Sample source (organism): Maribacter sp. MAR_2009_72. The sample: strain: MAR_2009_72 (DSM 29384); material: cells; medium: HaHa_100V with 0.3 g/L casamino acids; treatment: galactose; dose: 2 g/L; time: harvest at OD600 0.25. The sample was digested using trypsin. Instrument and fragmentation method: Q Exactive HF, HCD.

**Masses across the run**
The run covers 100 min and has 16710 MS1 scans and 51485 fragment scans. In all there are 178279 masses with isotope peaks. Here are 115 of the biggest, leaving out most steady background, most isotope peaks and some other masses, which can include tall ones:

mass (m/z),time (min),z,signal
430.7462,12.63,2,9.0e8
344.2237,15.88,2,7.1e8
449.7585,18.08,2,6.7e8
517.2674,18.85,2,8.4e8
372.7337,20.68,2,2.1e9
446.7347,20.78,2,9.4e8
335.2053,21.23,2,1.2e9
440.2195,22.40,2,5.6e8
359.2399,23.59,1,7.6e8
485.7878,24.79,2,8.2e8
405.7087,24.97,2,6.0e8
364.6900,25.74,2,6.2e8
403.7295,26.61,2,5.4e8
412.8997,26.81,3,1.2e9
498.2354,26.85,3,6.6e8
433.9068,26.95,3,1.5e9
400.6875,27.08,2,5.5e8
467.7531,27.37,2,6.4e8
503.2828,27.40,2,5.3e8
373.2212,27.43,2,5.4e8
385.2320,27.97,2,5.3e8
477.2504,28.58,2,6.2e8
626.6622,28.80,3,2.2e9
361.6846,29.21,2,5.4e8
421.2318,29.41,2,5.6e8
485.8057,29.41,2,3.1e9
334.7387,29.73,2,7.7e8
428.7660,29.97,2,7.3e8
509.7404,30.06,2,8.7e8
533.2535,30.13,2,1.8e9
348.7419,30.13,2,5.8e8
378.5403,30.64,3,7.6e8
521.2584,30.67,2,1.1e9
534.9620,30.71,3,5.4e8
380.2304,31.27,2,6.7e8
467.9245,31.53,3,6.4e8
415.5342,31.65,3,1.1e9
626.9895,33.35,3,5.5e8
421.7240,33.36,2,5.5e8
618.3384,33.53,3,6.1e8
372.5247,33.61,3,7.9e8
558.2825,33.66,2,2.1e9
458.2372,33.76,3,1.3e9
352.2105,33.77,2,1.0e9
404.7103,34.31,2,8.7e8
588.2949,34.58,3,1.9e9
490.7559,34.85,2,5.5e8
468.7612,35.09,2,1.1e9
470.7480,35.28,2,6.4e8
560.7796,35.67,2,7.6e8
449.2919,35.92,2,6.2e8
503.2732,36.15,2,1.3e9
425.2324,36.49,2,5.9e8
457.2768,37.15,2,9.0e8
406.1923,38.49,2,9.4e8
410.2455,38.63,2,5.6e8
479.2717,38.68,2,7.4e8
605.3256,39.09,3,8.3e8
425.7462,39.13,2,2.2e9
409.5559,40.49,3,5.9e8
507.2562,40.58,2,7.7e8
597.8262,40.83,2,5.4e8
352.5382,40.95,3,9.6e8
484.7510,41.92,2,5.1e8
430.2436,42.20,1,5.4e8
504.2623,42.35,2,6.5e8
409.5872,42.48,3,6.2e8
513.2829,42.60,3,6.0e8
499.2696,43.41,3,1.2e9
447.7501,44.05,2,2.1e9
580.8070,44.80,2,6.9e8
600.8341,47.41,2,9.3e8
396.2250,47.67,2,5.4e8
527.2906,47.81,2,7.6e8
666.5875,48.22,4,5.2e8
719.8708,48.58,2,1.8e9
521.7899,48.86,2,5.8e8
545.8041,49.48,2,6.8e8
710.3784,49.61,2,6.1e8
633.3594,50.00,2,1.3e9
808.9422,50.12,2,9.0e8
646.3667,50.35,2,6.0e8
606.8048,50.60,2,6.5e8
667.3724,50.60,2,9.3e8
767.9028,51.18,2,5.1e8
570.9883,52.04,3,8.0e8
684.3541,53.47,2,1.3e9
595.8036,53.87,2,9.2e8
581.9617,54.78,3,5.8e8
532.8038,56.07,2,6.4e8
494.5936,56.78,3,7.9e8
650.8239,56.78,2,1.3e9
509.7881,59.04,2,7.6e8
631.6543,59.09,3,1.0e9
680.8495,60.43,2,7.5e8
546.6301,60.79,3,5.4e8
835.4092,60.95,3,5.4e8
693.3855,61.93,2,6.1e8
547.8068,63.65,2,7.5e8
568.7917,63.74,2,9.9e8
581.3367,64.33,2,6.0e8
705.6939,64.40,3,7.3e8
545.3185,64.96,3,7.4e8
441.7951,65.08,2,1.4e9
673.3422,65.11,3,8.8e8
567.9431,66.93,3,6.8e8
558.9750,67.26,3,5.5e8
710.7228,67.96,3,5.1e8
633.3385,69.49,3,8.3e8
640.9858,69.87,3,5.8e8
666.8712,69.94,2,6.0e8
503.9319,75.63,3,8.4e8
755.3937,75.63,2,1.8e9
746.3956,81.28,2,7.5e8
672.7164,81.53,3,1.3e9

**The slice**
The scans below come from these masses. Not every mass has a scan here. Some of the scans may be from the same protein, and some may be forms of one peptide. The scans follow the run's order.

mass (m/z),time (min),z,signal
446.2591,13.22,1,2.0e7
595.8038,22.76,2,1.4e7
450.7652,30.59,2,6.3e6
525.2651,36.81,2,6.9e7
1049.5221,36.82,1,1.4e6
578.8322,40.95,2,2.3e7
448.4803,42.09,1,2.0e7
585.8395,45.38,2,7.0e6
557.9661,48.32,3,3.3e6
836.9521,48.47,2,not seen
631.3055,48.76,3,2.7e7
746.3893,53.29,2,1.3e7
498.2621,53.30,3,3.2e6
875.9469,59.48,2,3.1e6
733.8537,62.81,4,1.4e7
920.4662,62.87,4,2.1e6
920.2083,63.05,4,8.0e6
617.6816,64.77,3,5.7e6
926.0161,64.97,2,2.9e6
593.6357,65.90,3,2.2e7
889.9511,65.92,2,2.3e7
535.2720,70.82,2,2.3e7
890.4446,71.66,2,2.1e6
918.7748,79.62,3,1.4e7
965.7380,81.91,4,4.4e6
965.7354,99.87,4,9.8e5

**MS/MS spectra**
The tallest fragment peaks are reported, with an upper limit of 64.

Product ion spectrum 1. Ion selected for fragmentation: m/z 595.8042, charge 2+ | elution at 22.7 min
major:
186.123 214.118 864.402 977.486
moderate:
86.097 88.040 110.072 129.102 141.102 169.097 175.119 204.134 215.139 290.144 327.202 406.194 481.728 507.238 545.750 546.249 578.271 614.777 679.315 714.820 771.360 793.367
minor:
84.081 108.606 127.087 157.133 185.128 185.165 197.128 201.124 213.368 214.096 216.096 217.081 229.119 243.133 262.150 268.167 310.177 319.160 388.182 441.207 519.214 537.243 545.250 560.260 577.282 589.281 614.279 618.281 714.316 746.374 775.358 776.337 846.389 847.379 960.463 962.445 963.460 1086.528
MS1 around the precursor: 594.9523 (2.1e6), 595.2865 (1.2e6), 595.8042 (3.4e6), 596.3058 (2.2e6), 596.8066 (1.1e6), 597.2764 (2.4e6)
Peak labels:
- immonium K-NH3, 84.081
- immonium L/I, 86.097
- immonium D, 88.040
- y1-H2O+, 129.102
- internal LA-CO, 157.133
- internal LA, 185.128
- a2+, 186.123
- y2+, 204.134
- b2+, 214.118
- internal NT, 216.096
- b3-NH3+, 310.177
- y3+, 319.160
- b3+, 327.202
- y4-H2O+, 388.182
- y4+, 406.194
- y5+, 507.238
- y6-H2O+, 560.260
- y6+, 578.271
- y8-H2O+, 775.358
- y8-NH3+, 776.337
- y8+, 793.367
- y9-H2O+, 846.389
- y9-NH3+, 847.379
- y9+, 864.402
- y10-NH3+, 960.463
- y10+, 977.486
Match: NVLANTATSDGK
Posterior probability: 0.99

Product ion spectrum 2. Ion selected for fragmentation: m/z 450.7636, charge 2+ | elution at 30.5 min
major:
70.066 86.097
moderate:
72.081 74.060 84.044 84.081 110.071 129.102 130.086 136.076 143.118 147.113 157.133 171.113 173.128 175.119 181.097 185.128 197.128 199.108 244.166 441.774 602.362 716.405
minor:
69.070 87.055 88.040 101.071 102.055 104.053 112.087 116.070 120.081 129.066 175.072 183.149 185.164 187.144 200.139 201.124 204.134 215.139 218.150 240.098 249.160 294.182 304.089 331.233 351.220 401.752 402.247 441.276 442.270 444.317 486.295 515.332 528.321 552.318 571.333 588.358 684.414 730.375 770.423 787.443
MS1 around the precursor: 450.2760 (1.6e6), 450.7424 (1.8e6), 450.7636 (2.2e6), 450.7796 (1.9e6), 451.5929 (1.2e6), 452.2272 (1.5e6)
Peak labels:
- immonium L/I, 86.097
- immonium N, 87.055
- immonium R-NH3, 112.087
- a2+, 157.133
- y1+, 175.119
- b2+, 185.128
- y3+, 402.247
- y4+, 515.332
- y5+, 602.362
- y6+, 716.405
- y7-NH3+, 770.423
- y7+, 787.443
Match: IANSLNLR
Posterior probability: 0.85
Alternatives: another sequence or form (confidence 0.15)

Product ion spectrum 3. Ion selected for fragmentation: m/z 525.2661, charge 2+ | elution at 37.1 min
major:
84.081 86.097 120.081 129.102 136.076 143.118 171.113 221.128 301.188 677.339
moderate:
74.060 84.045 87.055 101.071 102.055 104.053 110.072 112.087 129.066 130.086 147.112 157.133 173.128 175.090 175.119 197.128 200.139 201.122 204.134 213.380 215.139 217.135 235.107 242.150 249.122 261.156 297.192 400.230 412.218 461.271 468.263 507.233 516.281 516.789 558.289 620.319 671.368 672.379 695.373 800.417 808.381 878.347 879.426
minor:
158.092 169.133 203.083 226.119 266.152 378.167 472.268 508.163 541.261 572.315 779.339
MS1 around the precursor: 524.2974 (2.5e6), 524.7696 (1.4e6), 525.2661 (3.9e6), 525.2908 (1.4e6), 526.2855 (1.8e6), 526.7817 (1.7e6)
Peak labels:
- immonium L/I, 86.097
- immonium N, 87.055
- immonium M, 104.053
- immonium R-NH3, 112.087
- a2+, 143.118
- y1-NH3+, 158.092
- b2+, 171.113
- y1+, 175.119
- b3+, 242.150
- y4+, 507.233
- y5+, 620.319
- y6+, 677.339
- y7+, 808.381
Match: VAAMGISMNR
Posterior probability: 0.99

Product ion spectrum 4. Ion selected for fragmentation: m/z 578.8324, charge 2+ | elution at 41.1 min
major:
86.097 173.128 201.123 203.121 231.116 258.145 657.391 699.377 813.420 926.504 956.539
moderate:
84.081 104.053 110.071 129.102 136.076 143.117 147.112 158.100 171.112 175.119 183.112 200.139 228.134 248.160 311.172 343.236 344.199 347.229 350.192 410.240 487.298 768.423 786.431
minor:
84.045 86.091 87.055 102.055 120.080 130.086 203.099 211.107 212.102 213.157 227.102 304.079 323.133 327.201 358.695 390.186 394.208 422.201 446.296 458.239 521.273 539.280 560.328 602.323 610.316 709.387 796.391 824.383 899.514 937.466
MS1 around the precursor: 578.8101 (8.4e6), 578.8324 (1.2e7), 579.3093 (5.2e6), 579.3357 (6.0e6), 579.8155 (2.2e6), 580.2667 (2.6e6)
Peak labels:
- immonium E-H2O, 84.045
- immonium K-NH3, 84.081
- immonium L/I, 86.097
- immonium N, 87.055
- immonium E, 102.055
- y1-H2O+, 129.102
- y1-NH3+, 130.086
- internal LG-CO, 143.117
- y1+, 147.112
- internal LG, 171.112
- a2+, 173.128
- b2-H2O+, 183.112
- b2+, 201.123
- internal PN, 212.102
- internal EP, 227.102
- y2+, 248.160
- b3+, 258.145
- internal PNV, 311.172
- y3+, 347.229
- internal PNVV, 410.240
- y4+, 446.296
- y6+, 657.391
- y7-H2O+, 768.423
- y7+, 786.431
- y8+, 899.514
- y9+, 956.539
Match: SLGLEPNVVTK
Posterior probability: 0.99
Likely interfering peptide: MVLNPDVNVR (2+, m/z 578.81): y1+ 175.119, b2+ 231.116, b3+ 344.199, b4+ 458.239, y4+ 487.298, y5+ 602.323, y6+ 699.377, y7+ 813.420, y8+ 926.504

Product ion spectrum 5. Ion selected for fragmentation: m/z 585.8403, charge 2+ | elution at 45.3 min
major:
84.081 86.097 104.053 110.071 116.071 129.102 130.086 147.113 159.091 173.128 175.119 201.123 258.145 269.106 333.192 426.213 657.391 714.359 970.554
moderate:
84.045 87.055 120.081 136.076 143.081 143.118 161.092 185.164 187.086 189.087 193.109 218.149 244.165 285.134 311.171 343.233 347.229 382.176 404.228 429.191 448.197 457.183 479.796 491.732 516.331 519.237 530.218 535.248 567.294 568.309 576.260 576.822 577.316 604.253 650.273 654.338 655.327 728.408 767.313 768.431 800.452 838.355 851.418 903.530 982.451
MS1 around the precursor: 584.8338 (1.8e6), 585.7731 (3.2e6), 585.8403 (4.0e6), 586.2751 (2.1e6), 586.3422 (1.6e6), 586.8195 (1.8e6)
Relative to scan 4, this peptide measures about 14.02 Da heavier. Shared peaks include that scan's b2+, b3+, y1+, y3+ and y6+. Shifted by that mass: scan 4's y7+ to 800.452, y9+ to 970.554.
Peak labels:
- immonium K-NH3, 84.081
- immonium L/I, 86.097
- immonium N, 87.055
- y1-H2O+, 129.102
- y1-NH3+, 130.086
- y1+, 147.113
- a2+, 173.128
- b2+, 201.123
- b3+, 258.145
- internal PNV, 311.171
- y3+, 347.229
- y6+, 657.391
- y7+, 800.452
- y9+, 970.554
Match: SLGLE(me)PNVVTK
Posterior probability: 0.90

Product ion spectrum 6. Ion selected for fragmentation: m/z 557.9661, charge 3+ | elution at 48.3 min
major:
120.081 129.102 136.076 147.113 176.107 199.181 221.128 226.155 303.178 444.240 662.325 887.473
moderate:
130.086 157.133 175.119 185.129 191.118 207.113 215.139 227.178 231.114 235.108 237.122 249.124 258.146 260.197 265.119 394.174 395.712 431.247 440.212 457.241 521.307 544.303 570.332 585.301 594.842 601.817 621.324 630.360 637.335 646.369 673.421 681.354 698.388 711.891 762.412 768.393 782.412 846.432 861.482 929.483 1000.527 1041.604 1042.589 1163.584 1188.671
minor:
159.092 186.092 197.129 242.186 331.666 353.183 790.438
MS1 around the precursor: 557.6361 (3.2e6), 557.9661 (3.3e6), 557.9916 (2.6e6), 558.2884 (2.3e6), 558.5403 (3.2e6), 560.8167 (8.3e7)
Peak labels:
- immonium F, 120.081
- y1-H2O+, 129.102
- y1-NH3+, 130.086
- immonium Y, 136.076
- y1+, 147.113
- a2+, 221.128
- b2-H2O+, 231.114
- y2-H2O+, 242.186
- b2+, 249.124
- y2+, 260.197
- b3-H2O+, 394.174
- y10++, 521.307
- y11++, 594.842
- y12++, 630.360
- y13++, 711.891
- y14++, 762.412
- y10+, 1041.604
- y11+, 1188.671
Match: FTYAFGSARPIAEIK as its M+1 isotope
Posterior probability: 0.99

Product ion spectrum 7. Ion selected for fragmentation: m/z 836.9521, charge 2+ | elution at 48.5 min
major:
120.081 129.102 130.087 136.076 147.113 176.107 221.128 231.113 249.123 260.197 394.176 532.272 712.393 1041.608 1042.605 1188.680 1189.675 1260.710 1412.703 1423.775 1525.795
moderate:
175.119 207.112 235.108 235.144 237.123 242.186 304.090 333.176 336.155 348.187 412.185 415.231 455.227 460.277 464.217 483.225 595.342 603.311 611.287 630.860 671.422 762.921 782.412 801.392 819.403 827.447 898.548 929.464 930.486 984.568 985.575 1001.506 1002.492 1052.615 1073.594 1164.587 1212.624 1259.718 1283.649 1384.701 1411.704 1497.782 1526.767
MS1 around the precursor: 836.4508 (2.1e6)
Peak labels:
- immonium F, 120.081
- y1-H2O+, 129.102
- y1-NH3+, 130.087
- immonium Y, 136.076
- y1+, 147.113
- a2+, 221.128
- b2-H2O+, 231.113
- y2-H2O+, 242.186
- b2+, 249.123
- y2+, 260.197
- internal TYA, 336.155
- b3-H2O+, 394.176
- b3+, 412.185
- a4+, 455.227
- y4+, 460.277
- b4+, 483.225
- precursor-NH3++, 827.447
- y10+, 1041.608
- y10+ 13C, 1042.605
- y11+, 1188.680
- y11+ 13C, 1189.675
- y12+, 1259.718
- b13+, 1411.704
- b13+ 13C, 1412.703
Match: FTYAFGSARPIAEIK as its M+2 isotope
Posterior probability: 0.99

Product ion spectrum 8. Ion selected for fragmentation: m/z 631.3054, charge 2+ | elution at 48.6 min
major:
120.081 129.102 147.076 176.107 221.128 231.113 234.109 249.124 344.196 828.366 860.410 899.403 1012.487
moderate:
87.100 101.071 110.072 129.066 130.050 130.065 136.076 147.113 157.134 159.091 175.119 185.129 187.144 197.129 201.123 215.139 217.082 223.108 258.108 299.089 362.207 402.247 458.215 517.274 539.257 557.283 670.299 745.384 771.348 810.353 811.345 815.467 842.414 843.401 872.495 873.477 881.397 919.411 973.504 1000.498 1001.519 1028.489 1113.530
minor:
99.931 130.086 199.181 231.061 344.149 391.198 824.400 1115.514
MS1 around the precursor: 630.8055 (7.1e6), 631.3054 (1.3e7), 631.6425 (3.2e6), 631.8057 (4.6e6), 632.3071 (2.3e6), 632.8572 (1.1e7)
Peak labels:
- internal AG-CO, 101.071
- immonium F, 120.081
- internal AG, 129.066
- immonium Y, 136.076
- internal IA-CO, 157.134
- y1+, 175.119
- internal IA, 185.129
- internal TI-CO, 187.144
- internal TI-H2O, 197.129
- internal TI, 215.139
- a2+, 221.128
- b2-H2O+, 231.113
- b2+, 249.124
- b3-H2O+, 344.196
- b3+, 362.207
- y4+, 539.257
- y5+, 670.299
- y6+, 771.348
- y7-H2O+, 810.353
- y7-NH3+, 811.345
- y7+, 828.366
- y8-H2O+, 881.397
- y8+, 899.403
- y9+, 1012.487
- y10+, 1113.530
Match: FTIAGTMNYSR as its M+1 isotope
Posterior probability: 0.90

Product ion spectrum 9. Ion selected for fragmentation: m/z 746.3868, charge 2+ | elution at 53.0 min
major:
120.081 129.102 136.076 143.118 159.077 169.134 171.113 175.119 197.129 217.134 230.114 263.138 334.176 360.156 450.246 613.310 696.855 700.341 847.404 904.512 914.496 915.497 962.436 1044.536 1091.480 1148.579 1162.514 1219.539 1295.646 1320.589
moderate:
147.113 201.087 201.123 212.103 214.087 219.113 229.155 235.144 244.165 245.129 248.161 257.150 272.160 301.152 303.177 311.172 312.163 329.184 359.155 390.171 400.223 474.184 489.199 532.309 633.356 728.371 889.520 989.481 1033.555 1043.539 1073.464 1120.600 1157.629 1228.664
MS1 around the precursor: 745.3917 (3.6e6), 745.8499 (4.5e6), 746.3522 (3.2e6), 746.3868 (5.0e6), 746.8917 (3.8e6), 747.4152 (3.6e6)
Peak labels:
- immonium F, 120.081
- y1-H2O+, 129.102
- y1+, 147.113
- a2+, 169.134
- b2+, 197.129
- y2+, 248.161
- y5+, 532.309
- y6+, 633.356
- y13++, 696.855
- y9+, 904.512
- y10+, 1033.555
- y11+, 1148.579
- y12+, 1295.646
Match: VPFDEGTLTGNITK
Posterior probability: 0.85
Alternatives: VPFDEGTLTGNLTK (confidence 0.15)
Likely interfering peptide: AVTGAEDFSYFQR (2+, m/z 745.85): b2+ 171.113, y1+ 175.119, b3+ 272.160, y2+ 303.177, b4+ 329.184, y3+ 450.246, y4+ 613.310, y5+ 700.341, y6+ 847.404, y7+ 962.436, y8+ 1091.480, y9+ 1162.514, y10+ 1219.539, y11+ 1320.589

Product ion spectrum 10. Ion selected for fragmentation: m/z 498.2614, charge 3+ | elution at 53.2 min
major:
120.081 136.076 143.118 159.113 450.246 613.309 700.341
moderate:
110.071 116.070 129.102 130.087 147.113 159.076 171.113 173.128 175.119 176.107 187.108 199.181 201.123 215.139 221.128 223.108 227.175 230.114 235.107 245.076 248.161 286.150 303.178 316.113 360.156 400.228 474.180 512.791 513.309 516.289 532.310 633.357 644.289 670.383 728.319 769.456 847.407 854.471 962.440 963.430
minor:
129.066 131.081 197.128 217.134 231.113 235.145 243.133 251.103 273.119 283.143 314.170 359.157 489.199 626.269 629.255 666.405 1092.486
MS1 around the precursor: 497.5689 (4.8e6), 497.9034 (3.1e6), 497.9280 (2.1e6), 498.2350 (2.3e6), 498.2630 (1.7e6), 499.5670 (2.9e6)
Peak labels:
- y2-NH3++, 116.070
- immonium F, 120.081
- y1-H2O+, 129.102
- y1-NH3+, 130.087
- y1+, 147.113
- b2+, 197.128
- y2+, 248.161
- internal TGN, 273.119
- internal PFD, 360.156
- internal PFDE, 489.199
- y5+, 532.310
- y6+, 633.357
- b7-H2O+, 728.319
Match: VPFDEGTLTGNITK as its M+1 isotope
Posterior probability: 0.85
Alternatives: another sequence or form (confidence 0.15)

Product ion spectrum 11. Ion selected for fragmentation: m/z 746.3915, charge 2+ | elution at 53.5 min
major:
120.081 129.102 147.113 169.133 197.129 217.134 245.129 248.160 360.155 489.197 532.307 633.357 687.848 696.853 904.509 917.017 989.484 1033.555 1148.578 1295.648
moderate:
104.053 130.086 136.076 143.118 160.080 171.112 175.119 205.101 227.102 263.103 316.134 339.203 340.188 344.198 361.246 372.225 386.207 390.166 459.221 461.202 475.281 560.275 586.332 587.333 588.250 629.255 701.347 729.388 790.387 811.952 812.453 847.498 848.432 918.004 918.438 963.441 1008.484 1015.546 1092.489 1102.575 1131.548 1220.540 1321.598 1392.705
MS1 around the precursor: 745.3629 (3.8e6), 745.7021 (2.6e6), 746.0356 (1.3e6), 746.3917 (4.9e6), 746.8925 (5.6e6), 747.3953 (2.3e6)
Same precursor as scan 9. Shared peaks include scan 9's y2+, y5+, y6+, y9+, y10+, y11+, y12+ and y13++.
Peak labels:
- immonium F, 120.081
- y1-H2O+, 129.102
- y1-NH3+, 130.086
- y1+, 147.113
- a2+, 169.133
- b2+, 197.129
- internal PF-CO, 217.134
- internal PF, 245.129
- y2+, 248.160
- internal FD, 263.103
- b3+, 344.198
- internal PFD, 360.155
- y3+, 361.246
- b4+, 459.221
- internal PFDE, 489.197
- y5+, 532.307
- y6+, 633.357
- y13-H2O++, 687.848
- y13++, 696.853
- y8+, 847.498
- y9+, 904.509
- y10-H2O+, 1015.546
- y10+, 1033.555
- y11+, 1148.578
- y12+, 1295.648
- y13+, 1392.705
Match: VPFDEGTLTGNITK
Posterior probability: 0.85
Alternatives: VPFDEGTLTGNLTK (confidence 0.15)

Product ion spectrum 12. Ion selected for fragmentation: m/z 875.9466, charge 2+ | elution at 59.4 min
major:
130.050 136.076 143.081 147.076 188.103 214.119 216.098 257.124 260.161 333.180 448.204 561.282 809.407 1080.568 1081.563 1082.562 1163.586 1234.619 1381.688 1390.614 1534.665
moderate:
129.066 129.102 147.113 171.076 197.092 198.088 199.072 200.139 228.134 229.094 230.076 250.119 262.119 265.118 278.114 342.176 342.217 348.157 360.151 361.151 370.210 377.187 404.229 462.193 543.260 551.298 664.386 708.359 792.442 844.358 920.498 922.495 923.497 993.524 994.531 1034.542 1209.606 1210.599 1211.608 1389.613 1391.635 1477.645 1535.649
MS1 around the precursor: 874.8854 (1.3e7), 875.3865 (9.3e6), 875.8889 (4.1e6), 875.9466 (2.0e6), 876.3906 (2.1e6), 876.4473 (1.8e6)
Peak labels:
- b2+, 143.081
- b3+, 257.124
- a4+, 342.217
- internal FAE, 348.157
- b4+, 370.210
- internal FASA, 377.187
- y4+, 404.229
- y5+, 551.298
- y6+, 664.386
- y7+, 792.442
- y8+, 920.498
- y9+, 1034.542
- y10+, 1163.586
- y11+, 1234.619
- y12+, 1381.688
Match: AANIFAENQQLFASAR
Posterior probability: 0.99

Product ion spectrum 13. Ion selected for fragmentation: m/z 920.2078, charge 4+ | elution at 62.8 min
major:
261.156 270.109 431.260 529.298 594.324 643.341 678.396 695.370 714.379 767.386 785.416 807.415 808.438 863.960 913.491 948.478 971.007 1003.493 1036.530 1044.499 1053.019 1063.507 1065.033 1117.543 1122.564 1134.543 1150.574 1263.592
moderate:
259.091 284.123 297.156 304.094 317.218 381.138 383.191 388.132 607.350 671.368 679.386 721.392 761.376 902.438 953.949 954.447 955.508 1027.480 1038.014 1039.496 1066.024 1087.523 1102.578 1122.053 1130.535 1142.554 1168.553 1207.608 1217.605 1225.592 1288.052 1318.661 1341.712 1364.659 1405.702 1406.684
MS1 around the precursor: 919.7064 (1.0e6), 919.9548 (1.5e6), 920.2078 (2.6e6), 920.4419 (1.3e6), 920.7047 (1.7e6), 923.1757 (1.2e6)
Peak labels:
- internal PDA, 284.123
- internal DMG, 304.094
- y3+, 317.218
- internal PDAV, 383.191
- y5+, 529.298
- b6+, 607.350
- y6+, 643.341
- b7+, 678.396
- y7+, 714.379
- b14++, 721.392
- b23+++, 767.386
- y8+, 785.416
- b16++, 807.415
- b17++, 863.960
- b18++, 913.491
- y9+, 948.478
- b19++, 971.007
- b20++, 1036.530
- y10+, 1063.507
- b21++, 1065.033
- b22++, 1122.053
- b22++ 13C, 1122.564
- y11+, 1134.543
- b23++, 1150.574
- y23++, 1168.553
- y12+, 1263.592
- b27++, 1364.659
Match: VVTLGHAPIESHVTGDIVDMGNGLEADYAANPDAVK as its M+2 isotope
Posterior probability: 0.95

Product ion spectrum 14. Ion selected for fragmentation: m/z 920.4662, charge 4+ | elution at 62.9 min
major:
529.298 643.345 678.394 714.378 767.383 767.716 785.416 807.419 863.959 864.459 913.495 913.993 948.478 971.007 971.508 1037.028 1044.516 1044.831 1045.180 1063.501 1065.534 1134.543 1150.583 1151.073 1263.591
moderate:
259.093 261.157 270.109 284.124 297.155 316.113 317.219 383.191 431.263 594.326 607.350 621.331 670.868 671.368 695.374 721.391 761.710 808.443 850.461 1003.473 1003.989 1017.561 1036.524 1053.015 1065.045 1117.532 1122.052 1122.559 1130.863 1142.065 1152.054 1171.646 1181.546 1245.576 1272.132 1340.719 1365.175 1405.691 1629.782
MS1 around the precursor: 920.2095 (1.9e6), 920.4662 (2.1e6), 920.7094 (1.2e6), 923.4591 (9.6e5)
Peak labels:
- internal PDA, 284.124
- internal EAD, 316.113
- y3+, 317.219
- internal PDAV, 383.191
- y5+, 529.298
- b6+, 607.350
- b12++, 621.331
- y6+, 643.345
- b13++, 670.868
- b13++ 13C, 671.368
- b7+, 678.394
- y7+, 714.378
- b14++, 721.391
- b23+++, 767.716
- y8+, 785.416
- b16++, 807.419
- b17++, 863.959
- b17++ 13C, 864.459
- b18++, 913.495
- b18++ 13C, 913.993
- y9+, 948.478
- b19++, 971.007
- b19++ 13C, 971.508
- b10+, 1017.561
- b20++, 1036.524
- b20++ 13C, 1037.028
- y10+, 1063.501
- b21++, 1065.045
- y11-NH3+, 1117.532
- b22++, 1122.559
- y11+, 1134.543
- b23-H2O++, 1142.065
- b23++, 1151.073
- y12-H2O+, 1245.576
- y12+, 1263.591
- b25++, 1272.132
- b13+, 1340.719
- b27++, 1365.175
Match: VVTLGHAPIESHVTGDIVDMGN(deam)GLEADYAANPDAVK as its M+2 isotope
Posterior probability: 0.60
Alternatives: VVTLGHAPIESHVTGDIVDMGNGLEADYAANPDAVK as its M+3 isotope (confidence 0.30)

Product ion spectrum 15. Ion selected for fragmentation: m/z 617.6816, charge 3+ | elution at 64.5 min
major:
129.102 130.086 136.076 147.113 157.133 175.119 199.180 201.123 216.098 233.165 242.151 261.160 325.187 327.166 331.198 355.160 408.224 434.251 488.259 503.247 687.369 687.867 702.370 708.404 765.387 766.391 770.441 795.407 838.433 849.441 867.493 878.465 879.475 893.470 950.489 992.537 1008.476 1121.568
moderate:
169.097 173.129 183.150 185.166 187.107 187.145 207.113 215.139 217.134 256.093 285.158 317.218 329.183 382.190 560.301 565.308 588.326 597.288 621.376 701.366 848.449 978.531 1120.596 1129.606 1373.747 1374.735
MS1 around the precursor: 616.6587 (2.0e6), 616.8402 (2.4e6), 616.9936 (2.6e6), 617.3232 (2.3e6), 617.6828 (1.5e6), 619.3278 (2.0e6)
Peak labels:
- y1-H2O+, 129.102
- y1-NH3+, 130.086
- y1+, 147.113
- b2-H2O+, 169.097
- b2+, 187.107
- y8++, 434.251
- y5+, 560.301
- y7+, 770.441
- y8+, 867.493
Match: VSIQLTIDNPPILEGNK
Posterior probability: 0.90

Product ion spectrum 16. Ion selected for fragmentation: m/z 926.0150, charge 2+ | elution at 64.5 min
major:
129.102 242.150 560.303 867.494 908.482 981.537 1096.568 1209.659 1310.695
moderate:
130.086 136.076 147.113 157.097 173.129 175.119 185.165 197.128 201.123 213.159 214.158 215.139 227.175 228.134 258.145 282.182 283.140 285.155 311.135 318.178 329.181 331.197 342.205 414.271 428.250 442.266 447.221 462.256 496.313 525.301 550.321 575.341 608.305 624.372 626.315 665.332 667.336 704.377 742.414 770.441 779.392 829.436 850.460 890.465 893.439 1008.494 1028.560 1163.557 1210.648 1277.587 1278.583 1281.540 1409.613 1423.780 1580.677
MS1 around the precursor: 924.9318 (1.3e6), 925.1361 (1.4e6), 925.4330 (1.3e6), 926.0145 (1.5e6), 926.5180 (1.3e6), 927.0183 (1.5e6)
Same neutral mass as scan 15, at another charge and at about the same time. Shared peaks include scan 15's y1+, y5+, y7+ and y8+.
Peak labels:
- y1-H2O+, 129.102
- y1-NH3+, 130.086
- y1+, 147.113
- internal SI-CO, 173.129
- internal LT-H2O, 197.128
- internal SI, 201.123
- internal LT, 215.139
- internal IL, 227.175
- internal IQ, 242.150
- b3-H2O+, 282.182
- y3+, 318.178
- internal SIQ, 329.181
- b4+, 428.250
- internal SIQL, 442.266
- y4+, 447.221
- internal PPILE, 550.321
- y5+, 560.303
- b6-H2O+, 624.372
- y7+, 770.441
- y8-NH3+, 850.460
- y8+, 867.494
- y9+, 981.537
- y10+, 1096.568
- y11+, 1209.659
- y12+, 1310.695
- y13+, 1423.780
Match: VSIQLTIDNPPILEGNK
Posterior probability: 0.99

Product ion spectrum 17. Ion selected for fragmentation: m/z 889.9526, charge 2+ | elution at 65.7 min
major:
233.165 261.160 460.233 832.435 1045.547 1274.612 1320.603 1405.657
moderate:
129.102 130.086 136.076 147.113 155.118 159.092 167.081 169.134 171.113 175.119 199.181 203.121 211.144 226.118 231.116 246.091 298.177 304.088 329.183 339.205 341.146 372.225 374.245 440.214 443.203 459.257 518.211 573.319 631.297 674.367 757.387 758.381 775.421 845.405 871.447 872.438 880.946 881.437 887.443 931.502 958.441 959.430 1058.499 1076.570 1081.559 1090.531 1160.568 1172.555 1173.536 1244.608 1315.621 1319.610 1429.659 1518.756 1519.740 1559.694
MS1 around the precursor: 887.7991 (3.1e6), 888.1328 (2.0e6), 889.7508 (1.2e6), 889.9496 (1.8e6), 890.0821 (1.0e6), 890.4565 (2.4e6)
Peak labels:
- y1+, 175.119
- internal IP, 211.144
- a2+, 233.165
- internal MN, 246.091
- b2+, 261.160
- b3+, 374.245
- y4-NH3+, 443.203
- y4+, 460.233
- y5+, 573.319
- y6+, 674.367
- y7-NH3+, 758.381
- y7+, 775.421
- y8+, 832.435
- precursor-H2O++, 880.946
- precursor-NH3++, 881.437
- y9+, 931.502
- y10+, 1045.547
- y11+, 1160.568
- y12+, 1274.612
- y13+, 1405.657
- y14+, 1518.756
Match: FILMNDNVGTTIPGMR
Posterior probability: 0.99

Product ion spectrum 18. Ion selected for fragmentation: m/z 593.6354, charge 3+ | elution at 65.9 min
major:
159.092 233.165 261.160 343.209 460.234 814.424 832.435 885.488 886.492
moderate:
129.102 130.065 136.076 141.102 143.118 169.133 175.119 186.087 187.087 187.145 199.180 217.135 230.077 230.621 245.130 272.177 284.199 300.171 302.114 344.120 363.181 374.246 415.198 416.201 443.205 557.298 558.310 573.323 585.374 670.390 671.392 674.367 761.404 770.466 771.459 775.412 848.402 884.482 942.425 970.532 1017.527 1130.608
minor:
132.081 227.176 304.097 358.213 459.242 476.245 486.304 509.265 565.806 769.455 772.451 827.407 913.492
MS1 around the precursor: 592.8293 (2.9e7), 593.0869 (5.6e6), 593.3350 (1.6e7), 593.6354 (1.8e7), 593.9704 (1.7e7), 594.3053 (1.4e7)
The same neutral mass as scan 17, in a different charge state and at about the same time. The peaks in common include scan 17's b2+, b3+, y1+, y4+, y5+, y6+, y7+ and y8+.
Peak labels:
- y1+, 175.119
- internal IL-CO, 199.180
- internal LM-CO, 217.135
- internal IL, 227.176
- internal ND, 230.077
- y4++, 230.621
- a2+, 233.165
- internal LM, 245.130
- b2+, 261.160
- internal NDN, 344.120
- y3+, 363.181
- b3+, 374.246
- y4-NH3+, 443.205
- y4+, 460.234
- y5+, 573.323
- y6+, 674.367
- y7+, 775.412
- y8-H2O+, 814.424
- y8+, 832.435
- b7+, 848.402
- y9-H2O+, 913.492
Match: FILMNDNVGTTIPGMR
Posterior probability: 0.99
Likely interfering peptide: LWDVLVDPAR (2+, m/z 592.33): b2+ 300.171, y3+ 343.209, b3+ 415.198, y6+ 670.390, y7+ 769.455, y8+ 884.482

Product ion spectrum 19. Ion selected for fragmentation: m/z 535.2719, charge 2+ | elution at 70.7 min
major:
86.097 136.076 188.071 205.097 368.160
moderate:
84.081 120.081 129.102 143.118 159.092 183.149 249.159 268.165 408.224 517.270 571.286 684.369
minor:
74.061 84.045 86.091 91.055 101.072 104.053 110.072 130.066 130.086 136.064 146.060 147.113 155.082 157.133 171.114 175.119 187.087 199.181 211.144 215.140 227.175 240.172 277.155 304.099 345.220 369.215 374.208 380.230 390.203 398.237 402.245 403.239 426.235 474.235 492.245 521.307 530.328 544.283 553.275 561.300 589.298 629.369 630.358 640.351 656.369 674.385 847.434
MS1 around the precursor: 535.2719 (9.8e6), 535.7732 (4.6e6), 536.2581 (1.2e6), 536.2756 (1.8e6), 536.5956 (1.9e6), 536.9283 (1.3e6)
Peak labels:
- immonium T, 74.061
- immonium L/I, 86.097
- immonium Y, 136.076
- internal LG-CO, 143.118
- internal GP, 155.082
- immonium W, 159.092
- internal LG, 171.114
- internal PI-CO, 183.149
- y1-H2O+, 187.087
- y1+, 205.097
- internal PI, 211.144
- a2+, 249.159
- internal GPI, 268.165
- b2+, 277.155
- y2+, 368.160
- internal TGPI, 369.215
- internal PIY, 374.208
- b5-H2O+, 474.235
- b5+, 492.245
- a6+, 561.300
- b6-H2O+, 571.286
- b6+, 589.298
- b7-H2O+, 684.369
- b8-H2O+, 847.434
Match: YLGTGPIYW
Posterior probability: 0.80
Alternatives: another sequence or form (confidence 0.20)

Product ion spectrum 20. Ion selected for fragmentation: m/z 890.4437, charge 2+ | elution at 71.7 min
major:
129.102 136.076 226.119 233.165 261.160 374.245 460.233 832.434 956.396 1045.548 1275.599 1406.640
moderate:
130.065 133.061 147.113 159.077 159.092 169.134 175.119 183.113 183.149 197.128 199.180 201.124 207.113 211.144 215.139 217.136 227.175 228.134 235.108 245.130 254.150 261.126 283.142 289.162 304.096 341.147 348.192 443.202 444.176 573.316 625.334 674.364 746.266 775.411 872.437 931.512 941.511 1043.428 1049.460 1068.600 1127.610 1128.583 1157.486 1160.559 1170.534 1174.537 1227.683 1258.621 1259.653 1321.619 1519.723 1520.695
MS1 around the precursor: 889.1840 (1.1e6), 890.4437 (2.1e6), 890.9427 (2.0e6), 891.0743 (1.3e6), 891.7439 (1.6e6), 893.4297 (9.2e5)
Compared with scan 17, this peptide measures about 0.98 Da heavier. Shared peaks include that scan's b3+, y1+, y4+, y5+, y6+, y7+, y8+ and y10+. Shifted by that mass: that scan's y12+ to 1275.599, y13+ to 1406.640, y14+ to 1519.723.
Peak labels:
- internal GT, 159.077
- y1+, 175.119
- internal IP-CO, 183.149
- internal TI-H2O, 197.128
- internal IL-CO, 199.180
- internal IP, 211.144
- internal TI, 215.139
- internal LM-CO, 217.136
- internal IL, 227.175
- a2+, 233.165
- internal LM, 245.130
- b2+, 261.160
- b3+, 374.245
- y4-NH3+, 443.202
- internal N(deam)DNV, 444.176
- y4+, 460.233
- y5+, 573.316
- y6+, 674.364
- y7+, 775.411
- y8+, 832.434
- y10+, 1045.548
- y12+, 1275.599
- y13+, 1406.640
- y14+, 1519.723
Match: FILMN(deam)DNVGTTIPGMR
Posterior probability: 0.99

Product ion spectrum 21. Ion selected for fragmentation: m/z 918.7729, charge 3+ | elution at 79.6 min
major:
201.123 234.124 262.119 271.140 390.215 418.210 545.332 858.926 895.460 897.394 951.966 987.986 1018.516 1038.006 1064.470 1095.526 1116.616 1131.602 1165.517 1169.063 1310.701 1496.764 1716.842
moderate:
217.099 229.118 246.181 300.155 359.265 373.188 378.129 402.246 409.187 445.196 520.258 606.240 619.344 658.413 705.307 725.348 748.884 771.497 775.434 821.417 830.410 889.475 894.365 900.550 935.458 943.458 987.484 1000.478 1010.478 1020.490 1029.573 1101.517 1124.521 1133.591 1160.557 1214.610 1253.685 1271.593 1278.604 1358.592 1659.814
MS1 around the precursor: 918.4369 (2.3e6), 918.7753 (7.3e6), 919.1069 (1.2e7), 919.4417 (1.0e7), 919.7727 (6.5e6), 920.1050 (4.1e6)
Peak labels:
- internal NF-CO, 234.124
- y2+, 246.181
- internal NF, 262.119
- b3+, 271.140
- internal LGE, 300.155
- y3+, 359.265
- a4+, 390.215
- internal NFF, 409.187
- b4+, 418.210
- y5+, 545.332
- y6+, 658.413
- y14++, 748.884
- y7+, 771.497
- y15-H2O++, 821.417
- y15++, 830.410
- y16++, 858.926
- y8+, 900.550
- y17-NH3++, 943.458
- y17++, 951.966
- y18++, 987.484
- y18++ 13C, 987.986
- y9+, 1029.573
- y19++, 1038.006
- y20++, 1095.526
- y10+, 1116.616
- y21-NH3++, 1160.557
- y21++, 1169.063
- y11+, 1253.685
- y12+, 1310.701
- y14+, 1496.764
- y15+, 1659.814
- y16+, 1716.842
Match: GVNFFDTAWGYGEGHSEELLGELVK
Posterior probability: 0.99

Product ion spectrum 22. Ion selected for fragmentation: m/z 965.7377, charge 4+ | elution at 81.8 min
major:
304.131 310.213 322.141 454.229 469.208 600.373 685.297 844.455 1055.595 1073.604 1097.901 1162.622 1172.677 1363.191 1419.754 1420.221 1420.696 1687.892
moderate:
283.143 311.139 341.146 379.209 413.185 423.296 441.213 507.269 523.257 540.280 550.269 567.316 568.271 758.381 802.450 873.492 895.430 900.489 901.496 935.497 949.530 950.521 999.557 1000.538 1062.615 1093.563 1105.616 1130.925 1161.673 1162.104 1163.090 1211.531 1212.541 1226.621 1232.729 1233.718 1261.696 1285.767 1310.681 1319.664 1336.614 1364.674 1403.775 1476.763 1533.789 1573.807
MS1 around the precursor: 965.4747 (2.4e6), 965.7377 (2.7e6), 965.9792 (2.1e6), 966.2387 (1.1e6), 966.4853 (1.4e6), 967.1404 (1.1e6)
Peak labels:
- b3-H2O+, 304.131
- b3+, 322.141
- internal PEN, 341.146
- a4+, 441.213
- internal PENL, 454.229
- b4+, 469.208
- b5-H2O+, 550.269
- internal PENLI, 567.316
- b5+, 568.271
- y18++, 1000.538
- y20++, 1093.563
- y30+++, 1097.901
- y31+++, 1130.925
- y21++, 1162.104
- y22++, 1226.621
- b24++, 1310.681
- y24++, 1319.664
- y12+, 1336.614
- y25++, 1363.191
- y26++, 1419.754
Match: GTYFVPENLISSVEHADALRPLIPEGMTMAEMALR as its M+1 isotope
Posterior probability: 0.70
Alternatives: GTYFVPEN(deam)LISSVEHADALRPLIPEGMTMAEMALR (confidence 0.20)

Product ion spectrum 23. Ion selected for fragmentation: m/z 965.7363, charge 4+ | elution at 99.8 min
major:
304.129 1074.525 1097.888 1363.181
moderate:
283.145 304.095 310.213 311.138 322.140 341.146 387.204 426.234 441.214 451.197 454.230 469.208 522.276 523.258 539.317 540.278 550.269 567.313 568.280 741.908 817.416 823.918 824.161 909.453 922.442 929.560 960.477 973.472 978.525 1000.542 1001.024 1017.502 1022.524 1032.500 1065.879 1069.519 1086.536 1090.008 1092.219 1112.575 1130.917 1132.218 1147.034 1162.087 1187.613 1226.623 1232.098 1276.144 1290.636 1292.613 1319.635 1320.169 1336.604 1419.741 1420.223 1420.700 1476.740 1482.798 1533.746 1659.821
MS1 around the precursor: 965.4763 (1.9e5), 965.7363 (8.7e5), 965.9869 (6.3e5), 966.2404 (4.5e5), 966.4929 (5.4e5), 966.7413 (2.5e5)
Peak labels:
- internal YF-CO, 283.145
- b3-H2O+, 304.129
- internal YF, 311.138
- b3+, 322.140
- internal PEN, 341.146
- a4+, 441.214
- b4-H2O+, 451.197
- internal PENL, 454.230
- b4+, 469.208
- b5-H2O+, 550.269
- internal PENLI, 567.313
- b5+, 568.280
- y8+, 922.442
- y18++, 1000.542
- b19++, 1022.524
- y30+++, 1097.888
- y31+++, 1130.917
- y21++, 1162.087
- y22++, 1226.623
- y23++, 1276.144
- b12-H2O+, 1290.636
- y24++, 1319.635
- y12+, 1336.604
- y25++, 1363.181
- y26++, 1419.741
- y15+, 1659.821
Match: GTYFVPENLISSVEHADALRPLIPEGMTMAEMALR as its M+1 isotope
Posterior probability: 0.85
Alternatives: another sequence or form (confidence 0.15)

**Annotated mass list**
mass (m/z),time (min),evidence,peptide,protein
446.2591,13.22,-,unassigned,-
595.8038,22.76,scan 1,NVLANTATSDGK,Predicted oxidoreductase (A0ABY0UQG2)
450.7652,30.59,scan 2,IANSLNLR,-
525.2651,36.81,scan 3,VAAMGISMNR,Predicted oxidoreductase (A0ABY0UQG2)
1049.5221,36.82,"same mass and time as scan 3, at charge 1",VAAMGISMNR,Predicted oxidoreductase (A0ABY0UQG2)
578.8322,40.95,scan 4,SLGLEPNVVTK,-
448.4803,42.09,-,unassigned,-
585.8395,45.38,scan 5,SLGLE(me)PNVVTK,-
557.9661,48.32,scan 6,FTYAFGSARPIAEIK as its M+1 isotope,-
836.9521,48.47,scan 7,FTYAFGSARPIAEIK as its M+2 isotope,-
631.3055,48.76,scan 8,FTIAGTMNYSR as its M+1 isotope,-
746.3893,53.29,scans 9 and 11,VPFDEGTLTGNITK,a variant or close relative of Predicted oxidoreductase (A0ABY0UQG2)
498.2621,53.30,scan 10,VPFDEGTLTGNITK as its M+1 isotope,a variant or close relative of Predicted oxidoreductase (A0ABY0UQG2)
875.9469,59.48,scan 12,AANIFAENQQLFASAR,-
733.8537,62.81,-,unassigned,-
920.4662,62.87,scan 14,VVTLGHAPIESHVTGDIVDMGN(deam)GLEADYAANPDAVK as its M+2 isotope (uncertain),-
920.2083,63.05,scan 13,VVTLGHAPIESHVTGDIVDMGNGLEADYAANPDAVK as its M+2 isotope,-
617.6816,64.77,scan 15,VSIQLTIDNPPILEGNK,-
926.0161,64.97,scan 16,VSIQLTIDNPPILEGNK,-
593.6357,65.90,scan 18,FILMNDNVGTTIPGMR,Predicted oxidoreductase (A0ABY0UQG2)
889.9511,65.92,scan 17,FILMNDNVGTTIPGMR,Predicted oxidoreductase (A0ABY0UQG2)
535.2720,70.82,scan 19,YLGTGPIYW (uncertain),-
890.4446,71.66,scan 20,FILMN(deam)DNVGTTIPGMR,Predicted oxidoreductase (A0ABY0UQG2)
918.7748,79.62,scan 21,GVNFFDTAWGYGEGHSEELLGELVK,Predicted oxidoreductase (A0ABY0UQG2)
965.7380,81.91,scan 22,GTYFVPENLISSVEHADALRPLIPEGMTMAEMALR as its M+1 isotope (uncertain),Predicted oxidoreductase (A0ABY0UQG2)
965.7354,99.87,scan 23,GTYFVPENLISSVEHADALRPLIPEGMTMAEMALR as its M+1 isotope,Predicted oxidoreductase (A0ABY0UQG2)

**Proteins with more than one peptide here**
- Scans 1, 3, 9, 10, 11, 17, 18, 20, 21, 22 and 23: 6 peptides of Predicted oxidoreductase (SAMN05192545_2615, A0ABY0UQG2, Maribacter dokdonensis) or of its close relatives.